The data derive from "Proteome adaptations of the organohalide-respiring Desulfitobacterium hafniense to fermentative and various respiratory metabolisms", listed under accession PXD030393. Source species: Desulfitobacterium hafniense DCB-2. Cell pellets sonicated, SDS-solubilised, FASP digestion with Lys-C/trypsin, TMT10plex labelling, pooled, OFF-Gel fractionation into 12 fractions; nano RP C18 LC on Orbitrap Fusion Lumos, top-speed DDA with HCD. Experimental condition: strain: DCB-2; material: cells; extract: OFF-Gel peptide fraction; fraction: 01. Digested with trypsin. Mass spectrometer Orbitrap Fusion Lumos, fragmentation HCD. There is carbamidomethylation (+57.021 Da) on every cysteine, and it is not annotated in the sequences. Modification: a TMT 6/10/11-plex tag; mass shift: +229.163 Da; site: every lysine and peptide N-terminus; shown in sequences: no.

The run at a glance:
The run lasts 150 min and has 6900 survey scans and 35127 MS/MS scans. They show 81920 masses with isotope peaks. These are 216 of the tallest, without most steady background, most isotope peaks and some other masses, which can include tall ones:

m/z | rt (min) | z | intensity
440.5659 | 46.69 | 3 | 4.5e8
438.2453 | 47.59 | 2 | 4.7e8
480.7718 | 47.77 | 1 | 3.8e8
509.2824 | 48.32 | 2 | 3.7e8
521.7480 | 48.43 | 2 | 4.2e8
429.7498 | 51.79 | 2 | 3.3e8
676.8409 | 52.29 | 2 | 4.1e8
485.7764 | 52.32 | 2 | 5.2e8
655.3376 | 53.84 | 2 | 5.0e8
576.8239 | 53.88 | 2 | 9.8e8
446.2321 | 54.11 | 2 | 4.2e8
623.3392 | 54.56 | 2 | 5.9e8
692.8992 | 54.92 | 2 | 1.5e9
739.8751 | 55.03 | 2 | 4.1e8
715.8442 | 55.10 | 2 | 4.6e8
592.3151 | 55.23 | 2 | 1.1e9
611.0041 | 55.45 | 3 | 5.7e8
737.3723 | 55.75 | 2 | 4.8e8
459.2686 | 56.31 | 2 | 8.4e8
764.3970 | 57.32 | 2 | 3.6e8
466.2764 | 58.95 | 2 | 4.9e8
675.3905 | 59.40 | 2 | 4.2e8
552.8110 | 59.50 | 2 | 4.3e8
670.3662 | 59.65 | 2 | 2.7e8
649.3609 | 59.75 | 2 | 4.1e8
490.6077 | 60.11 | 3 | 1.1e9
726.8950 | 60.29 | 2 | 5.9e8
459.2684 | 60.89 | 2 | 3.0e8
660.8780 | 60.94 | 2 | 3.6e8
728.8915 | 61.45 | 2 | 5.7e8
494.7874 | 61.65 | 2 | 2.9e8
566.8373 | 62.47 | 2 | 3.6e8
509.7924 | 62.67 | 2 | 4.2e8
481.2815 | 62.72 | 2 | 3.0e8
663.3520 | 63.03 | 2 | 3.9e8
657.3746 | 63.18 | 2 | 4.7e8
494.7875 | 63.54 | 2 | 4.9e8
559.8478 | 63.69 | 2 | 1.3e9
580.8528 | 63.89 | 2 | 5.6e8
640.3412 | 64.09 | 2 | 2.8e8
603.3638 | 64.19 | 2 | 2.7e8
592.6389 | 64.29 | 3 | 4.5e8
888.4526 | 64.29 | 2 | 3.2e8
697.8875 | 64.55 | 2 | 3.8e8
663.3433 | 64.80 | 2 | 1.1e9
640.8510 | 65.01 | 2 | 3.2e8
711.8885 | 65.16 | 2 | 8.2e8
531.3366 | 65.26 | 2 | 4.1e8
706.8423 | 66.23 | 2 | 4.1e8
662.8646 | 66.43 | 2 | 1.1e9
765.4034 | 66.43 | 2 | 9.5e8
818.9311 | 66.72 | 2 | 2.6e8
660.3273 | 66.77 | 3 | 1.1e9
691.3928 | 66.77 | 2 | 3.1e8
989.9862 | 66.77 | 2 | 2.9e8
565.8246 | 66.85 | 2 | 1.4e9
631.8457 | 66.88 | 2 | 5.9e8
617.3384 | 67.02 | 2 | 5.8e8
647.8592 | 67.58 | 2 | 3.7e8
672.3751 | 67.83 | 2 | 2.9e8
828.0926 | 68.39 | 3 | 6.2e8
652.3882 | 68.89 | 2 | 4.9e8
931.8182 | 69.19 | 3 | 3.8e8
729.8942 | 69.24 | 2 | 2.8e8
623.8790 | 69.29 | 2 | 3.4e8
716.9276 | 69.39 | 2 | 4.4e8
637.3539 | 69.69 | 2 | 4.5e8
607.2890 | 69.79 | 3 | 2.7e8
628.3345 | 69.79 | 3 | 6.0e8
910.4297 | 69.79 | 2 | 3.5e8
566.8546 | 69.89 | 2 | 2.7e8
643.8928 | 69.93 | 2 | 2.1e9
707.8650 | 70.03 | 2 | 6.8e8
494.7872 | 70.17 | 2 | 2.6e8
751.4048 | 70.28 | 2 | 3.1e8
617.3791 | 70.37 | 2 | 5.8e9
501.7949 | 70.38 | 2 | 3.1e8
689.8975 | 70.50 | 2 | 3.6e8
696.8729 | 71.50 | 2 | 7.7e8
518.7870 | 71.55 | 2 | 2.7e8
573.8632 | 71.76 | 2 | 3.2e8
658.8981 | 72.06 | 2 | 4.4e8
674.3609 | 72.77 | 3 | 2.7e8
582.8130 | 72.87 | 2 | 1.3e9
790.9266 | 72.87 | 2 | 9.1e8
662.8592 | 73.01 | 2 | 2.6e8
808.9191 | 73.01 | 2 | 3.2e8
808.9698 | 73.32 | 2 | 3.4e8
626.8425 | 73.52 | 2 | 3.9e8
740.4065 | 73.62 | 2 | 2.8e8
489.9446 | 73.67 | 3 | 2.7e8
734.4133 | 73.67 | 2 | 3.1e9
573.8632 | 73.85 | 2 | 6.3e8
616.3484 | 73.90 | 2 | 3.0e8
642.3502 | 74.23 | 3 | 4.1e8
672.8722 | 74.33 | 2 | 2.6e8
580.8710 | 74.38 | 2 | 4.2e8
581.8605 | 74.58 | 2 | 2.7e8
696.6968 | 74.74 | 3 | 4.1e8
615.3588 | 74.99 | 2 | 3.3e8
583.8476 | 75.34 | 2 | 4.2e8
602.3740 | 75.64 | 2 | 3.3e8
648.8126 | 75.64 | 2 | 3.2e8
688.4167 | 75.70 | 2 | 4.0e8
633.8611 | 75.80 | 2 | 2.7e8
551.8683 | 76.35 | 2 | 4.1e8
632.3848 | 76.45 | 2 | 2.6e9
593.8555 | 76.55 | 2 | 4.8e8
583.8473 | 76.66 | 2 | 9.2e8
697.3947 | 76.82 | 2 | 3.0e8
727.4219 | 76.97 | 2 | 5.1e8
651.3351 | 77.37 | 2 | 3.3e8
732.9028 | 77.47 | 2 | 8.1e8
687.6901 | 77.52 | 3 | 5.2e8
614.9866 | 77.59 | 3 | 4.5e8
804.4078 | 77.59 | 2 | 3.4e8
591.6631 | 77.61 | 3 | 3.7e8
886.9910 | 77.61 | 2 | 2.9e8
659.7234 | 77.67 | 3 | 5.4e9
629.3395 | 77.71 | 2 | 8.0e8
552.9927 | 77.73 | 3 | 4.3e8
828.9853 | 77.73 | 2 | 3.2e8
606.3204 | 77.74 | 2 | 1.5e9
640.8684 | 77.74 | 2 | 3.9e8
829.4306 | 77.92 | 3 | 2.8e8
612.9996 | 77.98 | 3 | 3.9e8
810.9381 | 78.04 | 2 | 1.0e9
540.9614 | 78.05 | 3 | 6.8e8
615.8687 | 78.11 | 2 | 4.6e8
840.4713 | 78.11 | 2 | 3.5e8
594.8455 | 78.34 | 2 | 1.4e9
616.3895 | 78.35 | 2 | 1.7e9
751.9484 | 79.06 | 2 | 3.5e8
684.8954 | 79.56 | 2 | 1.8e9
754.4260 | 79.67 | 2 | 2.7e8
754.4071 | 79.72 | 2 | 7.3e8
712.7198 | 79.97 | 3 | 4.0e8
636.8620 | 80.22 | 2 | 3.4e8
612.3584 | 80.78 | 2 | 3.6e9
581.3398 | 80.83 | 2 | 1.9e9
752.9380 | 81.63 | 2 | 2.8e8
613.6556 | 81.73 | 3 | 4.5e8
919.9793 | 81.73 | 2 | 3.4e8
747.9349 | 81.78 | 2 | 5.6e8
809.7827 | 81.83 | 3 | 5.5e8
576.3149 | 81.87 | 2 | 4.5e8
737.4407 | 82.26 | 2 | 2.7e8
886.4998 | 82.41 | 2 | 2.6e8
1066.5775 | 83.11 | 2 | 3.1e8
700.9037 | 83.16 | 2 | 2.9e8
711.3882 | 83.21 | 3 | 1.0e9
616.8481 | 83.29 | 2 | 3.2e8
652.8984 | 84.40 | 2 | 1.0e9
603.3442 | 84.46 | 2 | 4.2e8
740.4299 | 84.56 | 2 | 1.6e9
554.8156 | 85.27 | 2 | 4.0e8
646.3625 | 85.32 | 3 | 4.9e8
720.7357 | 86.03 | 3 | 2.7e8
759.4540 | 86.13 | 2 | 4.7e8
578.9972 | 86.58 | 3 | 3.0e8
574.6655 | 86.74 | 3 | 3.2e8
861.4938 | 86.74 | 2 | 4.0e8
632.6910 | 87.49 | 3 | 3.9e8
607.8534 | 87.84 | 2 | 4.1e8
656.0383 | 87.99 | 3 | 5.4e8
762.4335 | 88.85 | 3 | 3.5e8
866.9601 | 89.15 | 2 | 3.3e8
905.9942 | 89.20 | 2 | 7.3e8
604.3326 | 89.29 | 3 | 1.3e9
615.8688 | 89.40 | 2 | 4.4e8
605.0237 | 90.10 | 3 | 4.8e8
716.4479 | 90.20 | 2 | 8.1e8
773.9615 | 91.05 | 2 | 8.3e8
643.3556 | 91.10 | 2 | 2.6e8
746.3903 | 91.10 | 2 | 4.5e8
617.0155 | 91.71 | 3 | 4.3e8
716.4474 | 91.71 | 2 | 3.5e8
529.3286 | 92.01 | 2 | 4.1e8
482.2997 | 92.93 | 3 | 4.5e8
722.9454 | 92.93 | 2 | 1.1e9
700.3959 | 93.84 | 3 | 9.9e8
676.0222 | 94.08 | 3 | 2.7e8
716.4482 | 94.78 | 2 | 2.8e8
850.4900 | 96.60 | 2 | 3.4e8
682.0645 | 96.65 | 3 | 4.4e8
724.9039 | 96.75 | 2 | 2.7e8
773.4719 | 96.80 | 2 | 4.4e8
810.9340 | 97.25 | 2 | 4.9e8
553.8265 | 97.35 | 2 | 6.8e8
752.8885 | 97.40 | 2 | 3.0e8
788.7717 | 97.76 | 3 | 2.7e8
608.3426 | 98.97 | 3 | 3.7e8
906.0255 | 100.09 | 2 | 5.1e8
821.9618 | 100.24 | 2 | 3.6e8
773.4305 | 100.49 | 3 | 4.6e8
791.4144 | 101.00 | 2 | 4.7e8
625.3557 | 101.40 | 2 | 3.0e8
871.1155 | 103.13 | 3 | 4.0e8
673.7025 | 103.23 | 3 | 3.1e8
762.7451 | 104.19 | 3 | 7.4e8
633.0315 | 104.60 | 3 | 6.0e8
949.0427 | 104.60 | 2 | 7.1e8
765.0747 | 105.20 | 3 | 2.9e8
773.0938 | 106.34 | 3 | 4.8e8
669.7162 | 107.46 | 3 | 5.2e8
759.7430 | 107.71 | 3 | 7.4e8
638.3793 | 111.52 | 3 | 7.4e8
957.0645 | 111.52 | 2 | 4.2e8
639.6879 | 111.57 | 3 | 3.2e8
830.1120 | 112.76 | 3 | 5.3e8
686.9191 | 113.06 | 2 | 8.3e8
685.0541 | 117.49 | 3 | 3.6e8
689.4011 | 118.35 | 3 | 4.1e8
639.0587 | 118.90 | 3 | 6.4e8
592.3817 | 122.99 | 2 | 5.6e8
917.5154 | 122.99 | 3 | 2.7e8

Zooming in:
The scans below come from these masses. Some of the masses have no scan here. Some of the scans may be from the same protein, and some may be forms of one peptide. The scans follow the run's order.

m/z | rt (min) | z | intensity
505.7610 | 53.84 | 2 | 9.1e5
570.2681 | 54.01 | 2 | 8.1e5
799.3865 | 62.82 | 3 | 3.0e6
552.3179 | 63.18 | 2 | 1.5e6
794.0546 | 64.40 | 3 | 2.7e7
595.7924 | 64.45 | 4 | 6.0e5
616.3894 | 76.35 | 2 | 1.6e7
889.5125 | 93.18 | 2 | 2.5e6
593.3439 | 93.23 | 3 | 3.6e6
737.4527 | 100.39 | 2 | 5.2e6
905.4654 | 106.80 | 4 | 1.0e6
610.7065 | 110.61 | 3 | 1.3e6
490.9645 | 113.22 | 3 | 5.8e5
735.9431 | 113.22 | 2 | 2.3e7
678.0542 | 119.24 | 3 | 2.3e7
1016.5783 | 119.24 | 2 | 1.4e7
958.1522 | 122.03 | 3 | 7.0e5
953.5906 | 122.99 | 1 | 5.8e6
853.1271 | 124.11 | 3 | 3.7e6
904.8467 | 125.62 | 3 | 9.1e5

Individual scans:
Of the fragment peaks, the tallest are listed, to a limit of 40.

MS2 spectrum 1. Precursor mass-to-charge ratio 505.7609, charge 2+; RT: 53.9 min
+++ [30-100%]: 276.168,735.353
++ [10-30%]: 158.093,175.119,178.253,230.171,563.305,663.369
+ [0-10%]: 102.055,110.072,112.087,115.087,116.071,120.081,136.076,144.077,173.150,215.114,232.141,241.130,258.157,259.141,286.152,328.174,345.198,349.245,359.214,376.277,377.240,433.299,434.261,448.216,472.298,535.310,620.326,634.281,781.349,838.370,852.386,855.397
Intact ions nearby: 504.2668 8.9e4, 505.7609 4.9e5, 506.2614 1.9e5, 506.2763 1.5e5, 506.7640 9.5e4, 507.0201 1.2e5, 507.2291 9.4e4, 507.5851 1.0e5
Fragment annotation: immonium E 102.055, immonium R-NH3 112.087, immonium F 120.081, y1-NH3+ 158.093, y1+ 175.119, cleaved tag 230.171, y2-H2O+ 258.157, y2-NH3+ 259.141, y2+ 276.168, a1+ 349.245, b1+ 377.240, b2+ 434.261, y4+ 448.216, a3+ 535.310, b3+ 563.305, b4+ 620.326, y6+ 634.281, b5+ 735.353
Peptide candidates:
1. FGEGDTR [very high, 99%]
From: Peptidase M56 BlaR1 (Dhaf_0731, B8FW09)

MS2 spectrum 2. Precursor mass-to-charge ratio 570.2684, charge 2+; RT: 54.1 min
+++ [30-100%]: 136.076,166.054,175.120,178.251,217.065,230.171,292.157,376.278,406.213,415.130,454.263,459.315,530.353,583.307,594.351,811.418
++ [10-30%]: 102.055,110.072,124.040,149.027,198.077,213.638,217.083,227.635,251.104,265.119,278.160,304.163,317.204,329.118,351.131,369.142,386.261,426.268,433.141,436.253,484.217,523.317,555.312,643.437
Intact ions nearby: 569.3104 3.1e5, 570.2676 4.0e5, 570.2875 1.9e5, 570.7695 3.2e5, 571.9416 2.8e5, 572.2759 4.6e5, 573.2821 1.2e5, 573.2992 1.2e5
Fragment annotation: immonium E 102.055, immonium H 110.072, immonium Y 136.076, y1+ 166.054, cleaved tag 230.171, y2-CH4SO+ 265.119, b1+ 317.204, y2+ 329.118, b5++ 406.213, a2+ 426.268, b2-H2O+ 436.253, b2+ 454.263, a3+ 555.312, b3+ 583.307, b5+ 811.418
Peptide candidates:
1. SHEIDYM[+15.9949] [very high, 99%]
From: Radical SAM domain protein (Dhaf_4178, B8FTU4)

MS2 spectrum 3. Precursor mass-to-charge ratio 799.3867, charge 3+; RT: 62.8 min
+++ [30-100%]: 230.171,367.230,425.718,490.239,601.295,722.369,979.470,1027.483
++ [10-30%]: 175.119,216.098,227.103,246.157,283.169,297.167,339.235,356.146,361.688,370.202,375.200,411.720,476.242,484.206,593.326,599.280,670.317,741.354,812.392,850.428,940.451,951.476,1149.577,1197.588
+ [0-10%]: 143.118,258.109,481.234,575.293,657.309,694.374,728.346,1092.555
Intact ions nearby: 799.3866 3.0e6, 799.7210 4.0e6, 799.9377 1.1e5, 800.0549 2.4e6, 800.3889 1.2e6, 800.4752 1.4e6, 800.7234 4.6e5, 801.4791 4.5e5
Fragment annotation: none made
Peptide candidates: unidentified

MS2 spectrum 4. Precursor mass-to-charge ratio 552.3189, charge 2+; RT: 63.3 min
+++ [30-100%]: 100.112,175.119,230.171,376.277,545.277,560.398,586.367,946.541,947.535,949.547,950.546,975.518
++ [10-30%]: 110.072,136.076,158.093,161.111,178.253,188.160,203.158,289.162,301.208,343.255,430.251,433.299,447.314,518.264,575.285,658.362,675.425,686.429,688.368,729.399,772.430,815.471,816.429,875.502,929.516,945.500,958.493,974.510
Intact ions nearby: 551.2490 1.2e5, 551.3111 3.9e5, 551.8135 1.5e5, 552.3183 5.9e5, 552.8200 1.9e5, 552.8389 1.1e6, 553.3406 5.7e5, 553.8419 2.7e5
Fragment annotation: y1-NH3+ 158.093, y1+ 175.119, cleaved tag 230.171, y2+ 289.162, b1+ 343.255, b4+ 686.429, b5+ 815.471, b6+ 929.516
Peptide candidates:
1. LITEENR [high, 90%]
From: Transposase IS3/IS911 family protein (Dhaf_0953, B8FYC8)

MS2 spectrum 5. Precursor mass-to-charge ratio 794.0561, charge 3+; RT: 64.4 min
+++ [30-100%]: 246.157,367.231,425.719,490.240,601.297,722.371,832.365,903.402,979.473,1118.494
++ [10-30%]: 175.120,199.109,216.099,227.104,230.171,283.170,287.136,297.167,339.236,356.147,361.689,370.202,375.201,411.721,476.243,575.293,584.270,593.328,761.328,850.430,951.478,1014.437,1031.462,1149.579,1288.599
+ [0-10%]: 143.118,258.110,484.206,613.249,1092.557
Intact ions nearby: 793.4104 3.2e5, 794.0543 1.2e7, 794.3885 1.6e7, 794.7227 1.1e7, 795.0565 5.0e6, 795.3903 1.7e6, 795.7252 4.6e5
Fragment annotation: y1+ 175.120, internal PE-CO 199.109, internal SQ 216.099, internal PE 227.104, cleaved tag 230.171, y2+ 246.157, internal EQ 258.110, internal SQA 287.136, b3++ 297.167, a1+ 339.236, internal PEE 356.147, b4++ 361.689, b1+ 367.231, y3+ 375.201, b5++ 425.719, internal PEEQ 484.206, b6++ 490.240, b8++ 575.293, y5-NH3+ 584.270, b3+ 593.328, y5+ 601.297, internal PEEQE 613.249, b4+ 722.371, y6+ 761.328, y7+ 832.365, b5+ 850.430, y8+ 903.402, a6+ 951.478, b6+ 979.473, y9-NH3+ 1014.437, y9+ 1031.462, b7+ 1092.557, y10+ 1118.494, b8+ 1149.579, y12+ 1288.599
Peptide candidates:
1. HPEEQEIGISQAACPEEAR [very high, 99%]
From: DegV family protein (Dhaf_2746, B8FWG0)

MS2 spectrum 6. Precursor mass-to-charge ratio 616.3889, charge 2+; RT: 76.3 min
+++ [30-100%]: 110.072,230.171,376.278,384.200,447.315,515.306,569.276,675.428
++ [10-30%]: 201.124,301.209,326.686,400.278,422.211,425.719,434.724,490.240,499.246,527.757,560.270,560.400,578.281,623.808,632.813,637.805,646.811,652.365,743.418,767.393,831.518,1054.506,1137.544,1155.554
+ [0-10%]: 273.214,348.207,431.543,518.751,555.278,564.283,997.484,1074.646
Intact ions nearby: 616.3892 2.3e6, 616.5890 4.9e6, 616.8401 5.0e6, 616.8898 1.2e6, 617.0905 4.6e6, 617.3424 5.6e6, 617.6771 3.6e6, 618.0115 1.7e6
Fragment annotation: cleaved tag 230.171, a1+ 273.214, b1+ 301.209, y1+ 376.278, b2+ 400.278, b5+ 743.418
Peptide candidates:
1. AVVDELK [low, 50%]
2. ALEEIAK [very low, 10%]
More than one peptide fits the precursor and some of the fragments.
From: Putative cell wall binding repeat 2-containing protein (Dhaf_4483, B8FWI6), if the peptide is right

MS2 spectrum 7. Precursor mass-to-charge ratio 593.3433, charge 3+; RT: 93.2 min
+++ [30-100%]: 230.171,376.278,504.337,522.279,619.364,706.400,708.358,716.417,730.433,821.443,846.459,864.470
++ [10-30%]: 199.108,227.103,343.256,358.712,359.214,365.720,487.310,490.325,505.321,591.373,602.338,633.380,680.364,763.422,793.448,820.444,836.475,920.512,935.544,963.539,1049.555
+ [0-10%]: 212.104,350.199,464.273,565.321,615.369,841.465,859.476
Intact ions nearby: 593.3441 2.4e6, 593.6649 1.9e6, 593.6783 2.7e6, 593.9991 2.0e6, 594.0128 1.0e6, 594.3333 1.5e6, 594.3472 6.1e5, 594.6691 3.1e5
Fragment annotation: internal PN 212.104, cleaved tag 230.171, b1+ 343.256, y4-NH3++ 350.199, y4++ 358.712, y1+ 376.278, y2-H2O+ 487.310, b2+ 490.325, y2+ 505.321, b3+ 591.373, y3-NH3+ 602.338, y3+ 619.364, b4+ 706.400, y4+ 716.417, b5+ 763.422, a6+ 836.475, b6-H2O+ 846.459, b6+ 864.470, a7+ 935.544, b7+ 963.539
Peptide candidates:
1. LFTN[+0.9840]GTVVPNEK [very high, 99%]
From: Radical SAM domain protein (Dhaf_4178, B8FTU4)

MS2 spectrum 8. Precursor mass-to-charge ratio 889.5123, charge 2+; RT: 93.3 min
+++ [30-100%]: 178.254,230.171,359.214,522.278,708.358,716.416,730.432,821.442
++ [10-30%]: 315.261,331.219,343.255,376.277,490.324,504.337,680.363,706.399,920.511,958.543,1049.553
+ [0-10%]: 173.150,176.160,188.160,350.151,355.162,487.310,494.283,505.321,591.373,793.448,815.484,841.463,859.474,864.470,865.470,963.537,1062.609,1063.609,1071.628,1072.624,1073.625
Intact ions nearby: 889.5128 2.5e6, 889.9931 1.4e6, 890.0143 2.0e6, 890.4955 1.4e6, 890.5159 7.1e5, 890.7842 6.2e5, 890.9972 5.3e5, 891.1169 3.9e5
Same neutral mass as scan 7, in a different charge state and at about the same time. Shared peaks include scan 7's b2+, b3+, b4+, b6+, b7+, y1+, y2+ and y4+.
Fragment annotation: cleaved tag 230.171, a1+ 315.261, b1+ 343.255, y1+ 376.277, y2-H2O+ 487.310, b2+ 490.324, y2+ 505.321, b3+ 591.373, b4+ 706.399, y4+ 716.416, y5+ 815.484, b6+ 864.470, b6+ M+1 865.470, b7+ 963.537, b8+ 1062.609, b8+ M+1 1063.609, y8+ 1072.624, y8+ M+1 1073.625
Peptide candidates:
1. LFTN[+0.9840]GTVVPNEK [very high, 99%]
From: Radical SAM domain protein (Dhaf_4178, B8FTU4)

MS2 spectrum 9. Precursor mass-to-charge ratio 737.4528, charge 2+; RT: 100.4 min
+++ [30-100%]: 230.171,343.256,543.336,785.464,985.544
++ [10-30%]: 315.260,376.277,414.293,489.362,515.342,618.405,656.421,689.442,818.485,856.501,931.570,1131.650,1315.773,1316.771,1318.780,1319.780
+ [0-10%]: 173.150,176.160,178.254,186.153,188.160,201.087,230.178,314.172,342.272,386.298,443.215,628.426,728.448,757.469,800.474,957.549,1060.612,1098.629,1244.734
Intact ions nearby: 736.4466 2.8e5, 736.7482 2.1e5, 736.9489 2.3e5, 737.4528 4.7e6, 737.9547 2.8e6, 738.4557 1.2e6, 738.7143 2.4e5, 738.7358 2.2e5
Fragment annotation: internal AE 201.087, cleaved tag 230.171, internal AEL 314.172, a1+ 315.260, b1+ 343.256, y1+ 376.277, a2+ 386.298, b2+ 414.293, internal AELE 443.215, y2+ 489.362, a3+ 515.342, b3+ 543.336, y3+ 618.405, a4+ 628.426, b4+ 656.421, y4+ 689.442, p-H2O++ 728.448, a5+ 757.469, b5+ 785.464, y5-H2O+ 800.474, y5+ 818.485, b6+ 856.501, y6+ 931.570, a7+ 957.549, b7+ 985.544, y7+ 1060.612, b8+ 1098.629, y8+ 1131.650
Peptide candidates:
1. IAELEAELK [very high, 99%]
From: Transposase IS3/IS911 family protein (Dhaf_0953, B8FYC8)

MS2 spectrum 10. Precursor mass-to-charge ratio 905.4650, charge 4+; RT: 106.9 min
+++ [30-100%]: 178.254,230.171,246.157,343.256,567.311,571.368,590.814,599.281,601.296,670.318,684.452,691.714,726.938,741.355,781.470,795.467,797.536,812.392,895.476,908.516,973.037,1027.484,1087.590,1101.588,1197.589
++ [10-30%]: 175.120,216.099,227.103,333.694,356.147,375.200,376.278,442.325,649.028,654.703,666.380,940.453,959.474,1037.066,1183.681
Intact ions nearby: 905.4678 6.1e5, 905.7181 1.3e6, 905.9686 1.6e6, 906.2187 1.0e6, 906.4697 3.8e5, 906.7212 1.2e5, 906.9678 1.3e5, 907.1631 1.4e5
Fragment annotation: none made
Peptide candidates: no reliable match

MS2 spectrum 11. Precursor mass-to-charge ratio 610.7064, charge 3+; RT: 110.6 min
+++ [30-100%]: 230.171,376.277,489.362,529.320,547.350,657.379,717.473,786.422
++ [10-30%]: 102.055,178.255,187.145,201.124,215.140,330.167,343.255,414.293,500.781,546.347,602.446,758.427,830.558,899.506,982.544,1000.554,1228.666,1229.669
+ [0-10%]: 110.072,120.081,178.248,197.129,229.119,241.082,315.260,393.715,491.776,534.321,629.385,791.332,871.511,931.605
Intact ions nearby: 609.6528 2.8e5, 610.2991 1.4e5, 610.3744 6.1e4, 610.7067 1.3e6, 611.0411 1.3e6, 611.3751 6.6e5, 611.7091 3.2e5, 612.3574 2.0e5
Fragment annotation: immonium E 102.055, internal LT-CO 187.145, internal LT-H2O 197.129, internal ID-CO 201.124, internal LT 215.140, internal ID 229.119, cleaved tag 230.171, a1+ 315.260, internal TID 330.167, b1+ 343.255, y1+ 376.277, b2+ 414.293, y2+ 489.362, b3+ 529.320, y3+ 602.446, a4+ 629.385, b4+ 657.379, y4+ 717.473, a5+ 758.427, b5+ 786.422, y5+ 830.558, a6+ 871.511, b6+ 899.506, y6+ 931.605, b7-H2O+ 982.544, b7+ 1000.554, b9+ 1228.666, b9+ M+1 1229.669
Peptide candidates:
1. IADQELTIDILK [very high, 99%]
From: Transposase IS3/IS911 family protein (Dhaf_0953, B8FYC8)

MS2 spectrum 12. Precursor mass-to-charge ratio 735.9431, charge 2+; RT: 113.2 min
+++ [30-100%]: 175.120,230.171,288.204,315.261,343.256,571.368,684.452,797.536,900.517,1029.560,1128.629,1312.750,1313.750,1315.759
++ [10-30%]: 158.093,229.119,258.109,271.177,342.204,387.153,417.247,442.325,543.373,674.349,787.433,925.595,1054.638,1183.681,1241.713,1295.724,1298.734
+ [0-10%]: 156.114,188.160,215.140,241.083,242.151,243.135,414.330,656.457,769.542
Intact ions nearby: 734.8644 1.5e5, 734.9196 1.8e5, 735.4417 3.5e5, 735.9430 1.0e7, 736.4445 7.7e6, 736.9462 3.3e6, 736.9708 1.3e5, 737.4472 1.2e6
Fragment annotation: y1-NH3+ 158.093, y1+ 175.120, internal EL-CO 215.140, internal VE 229.119, cleaved tag 230.171, internal IQ 242.151, internal EL 243.135, internal QE 258.109, y2-NH3+ 271.177, y2+ 288.204, a1+ 315.261, internal VEL 342.204, b1+ 343.256, internal QEE 387.153, a2+ 414.330, y3+ 417.247, b2+ 442.325, a3+ 543.373, b3+ 571.368, a4+ 656.457, y5+ 674.349, b4+ 684.452, a5+ 769.542, y6+ 787.433, b5+ 797.536, y7+ 900.517, b6+ 925.595, y8+ 1029.560, b7+ 1054.638, y9+ 1128.629, b8+ 1183.681
Peptide candidates:
1. LVELIQEEIR [very high, 99%]
From: DegV family protein (Dhaf_2746, B8FWG0)

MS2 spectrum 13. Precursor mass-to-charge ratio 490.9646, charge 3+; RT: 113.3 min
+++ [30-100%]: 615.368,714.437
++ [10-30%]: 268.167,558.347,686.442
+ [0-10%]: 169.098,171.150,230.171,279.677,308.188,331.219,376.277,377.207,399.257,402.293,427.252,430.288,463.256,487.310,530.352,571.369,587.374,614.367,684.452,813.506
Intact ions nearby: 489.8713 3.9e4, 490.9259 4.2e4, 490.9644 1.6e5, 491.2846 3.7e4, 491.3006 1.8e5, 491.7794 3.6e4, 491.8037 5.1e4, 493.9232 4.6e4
Fragment annotation: cleaved tag 230.171, b3+ 571.369, b4+ 684.452
Peptide candidates:
1. LVELIQEEIR [low, 60%]
From: DegV family protein (Dhaf_2746, B8FWG0), if the peptide is right

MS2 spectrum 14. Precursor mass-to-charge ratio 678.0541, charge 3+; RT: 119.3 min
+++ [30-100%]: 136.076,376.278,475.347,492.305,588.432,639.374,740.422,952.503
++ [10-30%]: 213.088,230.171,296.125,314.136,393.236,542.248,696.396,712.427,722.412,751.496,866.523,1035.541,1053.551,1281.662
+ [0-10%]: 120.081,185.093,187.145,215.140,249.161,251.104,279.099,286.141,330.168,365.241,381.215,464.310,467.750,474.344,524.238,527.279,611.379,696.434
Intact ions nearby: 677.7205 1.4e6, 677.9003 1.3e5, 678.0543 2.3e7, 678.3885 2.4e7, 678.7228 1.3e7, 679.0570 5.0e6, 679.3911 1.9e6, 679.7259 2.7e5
Fragment annotation: immonium F 120.081, immonium Y 136.076, internal PD-CO 185.093, internal TL-CO 187.145, internal PD 213.088, internal TL 215.140, cleaved tag 230.171, internal DY-CO 251.104, internal DY 279.099, internal TPD-H2O 296.125, internal TPD 314.136, internal DTL 330.168, a1+ 365.241, y1+ 376.278, b1+ 393.236, a2+ 464.310, y2+ 475.347, b2+ 492.305, internal PDTLD 542.248, y3+ 588.432, a3+ 611.379, b3+ 639.374, a4+ 712.427, b4-H2O+ 722.412, b4+ 740.422, y4+ 751.496, y5+ 866.523, b6+ 952.503, b7-H2O+ 1035.541, b7+ 1053.551, b9+ 1281.662
Peptide candidates:
1. YVFTPDTLDYLVK [very high, 99%]
From: DegV family protein (Dhaf_2746, B8FWG0)

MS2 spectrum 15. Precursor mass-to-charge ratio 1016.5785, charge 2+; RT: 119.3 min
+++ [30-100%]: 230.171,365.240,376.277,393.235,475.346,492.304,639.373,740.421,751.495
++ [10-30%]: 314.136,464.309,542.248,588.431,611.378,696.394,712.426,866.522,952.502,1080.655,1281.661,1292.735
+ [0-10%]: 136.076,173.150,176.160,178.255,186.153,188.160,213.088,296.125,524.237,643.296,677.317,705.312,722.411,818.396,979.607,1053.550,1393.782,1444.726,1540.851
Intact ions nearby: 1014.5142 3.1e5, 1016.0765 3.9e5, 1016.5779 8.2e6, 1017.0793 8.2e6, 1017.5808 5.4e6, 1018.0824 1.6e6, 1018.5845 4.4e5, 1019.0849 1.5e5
Same neutral mass as scan 14, at another charge and at about the same time. Shared peaks include that scan's b6+, b7+, b9+, y1+, y2+, y3+, y4+ and y5+.
Fragment annotation: immonium Y 136.076, internal PD 213.088, cleaved tag 230.171, internal TPD-H2O 296.125, internal TPD 314.136, a1+ 365.240, y1+ 376.277, b1+ 393.235, a2+ 464.309, y2+ 475.346, b2+ 492.304, internal PDTLD 542.248, y3+ 588.431, a3+ 611.378, b3+ 639.373, internal PDTLDY 705.312, a4+ 712.426, b4-H2O+ 722.411, b4+ 740.421, y4+ 751.495, y5+ 866.522, b6+ 952.502, y6+ 979.607, b7+ 1053.550, y7+ 1080.655, b9+ 1281.661, y9+ 1292.735, y10+ 1393.782, b10+ 1444.726, y11+ 1540.851
Peptide candidates:
1. YVFTPDTLDYLVK [very high, 99%]
From: DegV family protein (Dhaf_2746, B8FWG0)

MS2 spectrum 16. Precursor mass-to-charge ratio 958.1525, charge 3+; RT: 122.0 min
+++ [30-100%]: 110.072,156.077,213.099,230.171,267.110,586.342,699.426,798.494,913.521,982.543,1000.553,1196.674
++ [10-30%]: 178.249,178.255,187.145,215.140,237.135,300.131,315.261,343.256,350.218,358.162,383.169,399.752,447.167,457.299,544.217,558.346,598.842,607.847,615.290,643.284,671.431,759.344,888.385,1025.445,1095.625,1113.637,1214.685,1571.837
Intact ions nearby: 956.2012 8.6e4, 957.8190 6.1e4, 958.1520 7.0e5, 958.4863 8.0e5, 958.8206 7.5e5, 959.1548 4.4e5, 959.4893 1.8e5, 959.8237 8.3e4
Fragment annotation: immonium H 110.072, y1+ 156.077, internal LT-CO 187.145, y2+ 213.099, internal LT 215.140, cleaved tag 230.171, internal VH 237.135, internal HE 267.110, y3+ 300.131, a1+ 315.261, b1+ 343.256, internal LVH 350.218, internal LED 358.162, y4-CH4SO+ 383.169, y4+ 447.167, b2+ 457.299, internal HEYN 544.217, a3+ 558.346, b3+ 586.342, a4+ 671.431, b4+ 699.426, y7-CH4SO+ 759.344, b5+ 798.494, y8-CH4SO+ 888.385, b6+ 913.521, b7-H2O+ 982.543, b7+ 1000.553, y9-CH4SO+ 1025.445, b8-H2O+ 1095.625, b8+ 1113.637, b9-H2O+ 1196.674, b9+ 1214.685, b12+ 1571.837
Peptide candidates:
1. INELVDSLTLEDLVHEYNVM[+15.9949]SGH [high, 95%]
From: Transcriptional regulator, BadM/Rrf2 family (Dhaf_1145, B8G0Y9)

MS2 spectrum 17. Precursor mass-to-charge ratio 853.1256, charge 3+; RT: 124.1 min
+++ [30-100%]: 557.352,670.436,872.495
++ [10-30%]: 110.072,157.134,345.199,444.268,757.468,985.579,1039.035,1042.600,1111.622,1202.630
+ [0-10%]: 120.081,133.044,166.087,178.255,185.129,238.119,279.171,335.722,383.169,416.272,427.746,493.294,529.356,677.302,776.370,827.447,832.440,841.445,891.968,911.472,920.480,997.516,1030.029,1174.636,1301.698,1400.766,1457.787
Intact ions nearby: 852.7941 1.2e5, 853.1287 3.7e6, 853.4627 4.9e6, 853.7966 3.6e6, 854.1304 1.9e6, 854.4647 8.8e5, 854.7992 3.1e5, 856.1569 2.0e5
Fragment annotation: immonium H 110.072, immonium F 120.081, immonium C(cam) 133.044, internal IA-CO 157.134, y1+ 166.087, internal IA 185.129, y2+ 279.171, b1+ 345.199, internal GSHT 383.169, a2+ 416.272, b2+ 444.268, a3+ 529.356, b3+ 557.352, b4+ 670.436, b5+ 757.468, b14-H2O++ 832.440, b14++ 841.445, b6+ 872.495, b15++ 891.968, b16-H2O++ 911.472, b16++ 920.480, b7+ 985.579, b18++ 997.516, b19-H2O++ 1039.035, b8+ 1042.600, a9+ 1174.636, b9+ 1202.630, b10+ 1301.698, b11+ 1400.766, b12+ 1457.787
Peptide candidates:
1. DVIISDIGCVVGSHTGPGTIALF [very high, 99%]
From: DegV family protein (Dhaf_2746, B8FWG0)

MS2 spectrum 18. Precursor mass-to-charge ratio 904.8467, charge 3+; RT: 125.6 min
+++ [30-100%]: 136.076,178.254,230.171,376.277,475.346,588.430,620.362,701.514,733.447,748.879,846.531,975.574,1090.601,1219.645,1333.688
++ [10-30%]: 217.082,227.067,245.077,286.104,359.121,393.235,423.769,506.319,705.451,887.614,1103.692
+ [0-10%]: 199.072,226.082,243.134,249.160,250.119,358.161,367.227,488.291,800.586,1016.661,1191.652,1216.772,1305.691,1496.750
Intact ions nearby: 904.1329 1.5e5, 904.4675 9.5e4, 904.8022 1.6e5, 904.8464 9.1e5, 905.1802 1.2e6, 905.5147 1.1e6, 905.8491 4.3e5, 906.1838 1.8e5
Fragment annotation: immonium Y 136.076, internal SE-H2O 199.072, internal SE 217.082, internal ED-H2O 227.067, cleaved tag 230.171, internal LE 243.134, internal ED 245.077, internal LED 358.161, internal DEN 359.121, y1+ 376.277, b1+ 393.235, y2+ 475.346, b2+ 506.319, y3+ 588.430, b3+ 620.362, y4+ 701.514, a4+ 705.451, b4+ 733.447, y5+ 800.586, b5+ 846.531, y6+ 887.614, b6+ 975.574, y7+ 1016.661, b7+ 1090.601, y8+ 1103.692, a8+ 1191.652, y9+ 1216.772, b8+ 1219.645, a9+ 1305.691, b9+ 1333.688, b10+ 1496.750
Peptide candidates:
1. YLNILEDENYLSESVILVK [very high, 99%]
From: Radical SAM domain protein (Dhaf_4178, B8FTU4)

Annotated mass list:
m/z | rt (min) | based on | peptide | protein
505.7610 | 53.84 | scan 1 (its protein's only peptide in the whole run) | FGEGDTR | Peptidase M56 BlaR1 (B8FW09) (rests on one peptide)
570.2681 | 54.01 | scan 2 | SHEIDYM[+15.9949] | Radical SAM domain protein (B8FTU4)
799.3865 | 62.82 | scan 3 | no label | -
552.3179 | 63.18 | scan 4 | LITEENR | Transposase IS3/IS911 family protein (B8FYC8)
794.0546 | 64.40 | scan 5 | HPEEQEIGISQAACPEEAR | DegV family protein (B8FWG0)
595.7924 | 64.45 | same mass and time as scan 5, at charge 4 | HPEEQEIGISQAACPEEAR | DegV family protein (B8FWG0)
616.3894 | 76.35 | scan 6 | AVVDELK (only a guess) | Putative cell wall binding repeat 2-containing protein (B8FWI6), if the peptide is right
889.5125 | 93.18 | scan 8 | LFTN[+0.9840]GTVVPNEK | Radical SAM domain protein (B8FTU4)
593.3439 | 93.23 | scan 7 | LFTN[+0.9840]GTVVPNEK | Radical SAM domain protein (B8FTU4)
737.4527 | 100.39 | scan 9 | IAELEAELK | Transposase IS3/IS911 family protein (B8FYC8)
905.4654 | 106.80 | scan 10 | no label | -
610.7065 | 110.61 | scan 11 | IADQELTIDILK | Transposase IS3/IS911 family protein (B8FYC8)
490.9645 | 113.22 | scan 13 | LVELIQEEIR (uncertain) | DegV family protein (B8FWG0), if the peptide is right
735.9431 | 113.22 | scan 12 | LVELIQEEIR | DegV family protein (B8FWG0)
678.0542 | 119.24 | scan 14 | YVFTPDTLDYLVK | DegV family protein (B8FWG0)
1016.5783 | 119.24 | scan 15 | YVFTPDTLDYLVK | DegV family protein (B8FWG0)
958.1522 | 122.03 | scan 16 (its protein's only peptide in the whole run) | INELVDSLTLEDLVHEYNVM[+15.9949]SGH | Transcriptional regulator, BadM/Rrf2 family (B8G0Y9) (rests on one peptide)
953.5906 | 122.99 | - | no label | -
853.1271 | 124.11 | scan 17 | DVIISDIGCVVGSHTGPGTIALF | DegV family protein (B8FWG0)
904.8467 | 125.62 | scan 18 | YLNILEDENYLSESVILVK | Radical SAM domain protein (B8FTU4)

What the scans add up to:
- Scans 2, 7, 8 and 18: 3 peptides of Radical SAM domain protein (Dhaf_4178, B8FTU4). These scans cover residues 12-30, 274-285 and 323-329 of its 440 residues.
- Scans 4, 9 and 11: 3 peptides of Transposase IS3/IS911 family protein (Dhaf_0953, B8FYC8). These scans cover residues 22-28, 62-70 and 76-87 of its 393 residues.
- Scans 5, 12, 14, 15 and 17: 4 peptides of DegV family protein (Dhaf_2746, B8FWG0). These scans cover residues 157-169, 214-242 and 256-278 of its 281 residues. Scan 13 may belong here too.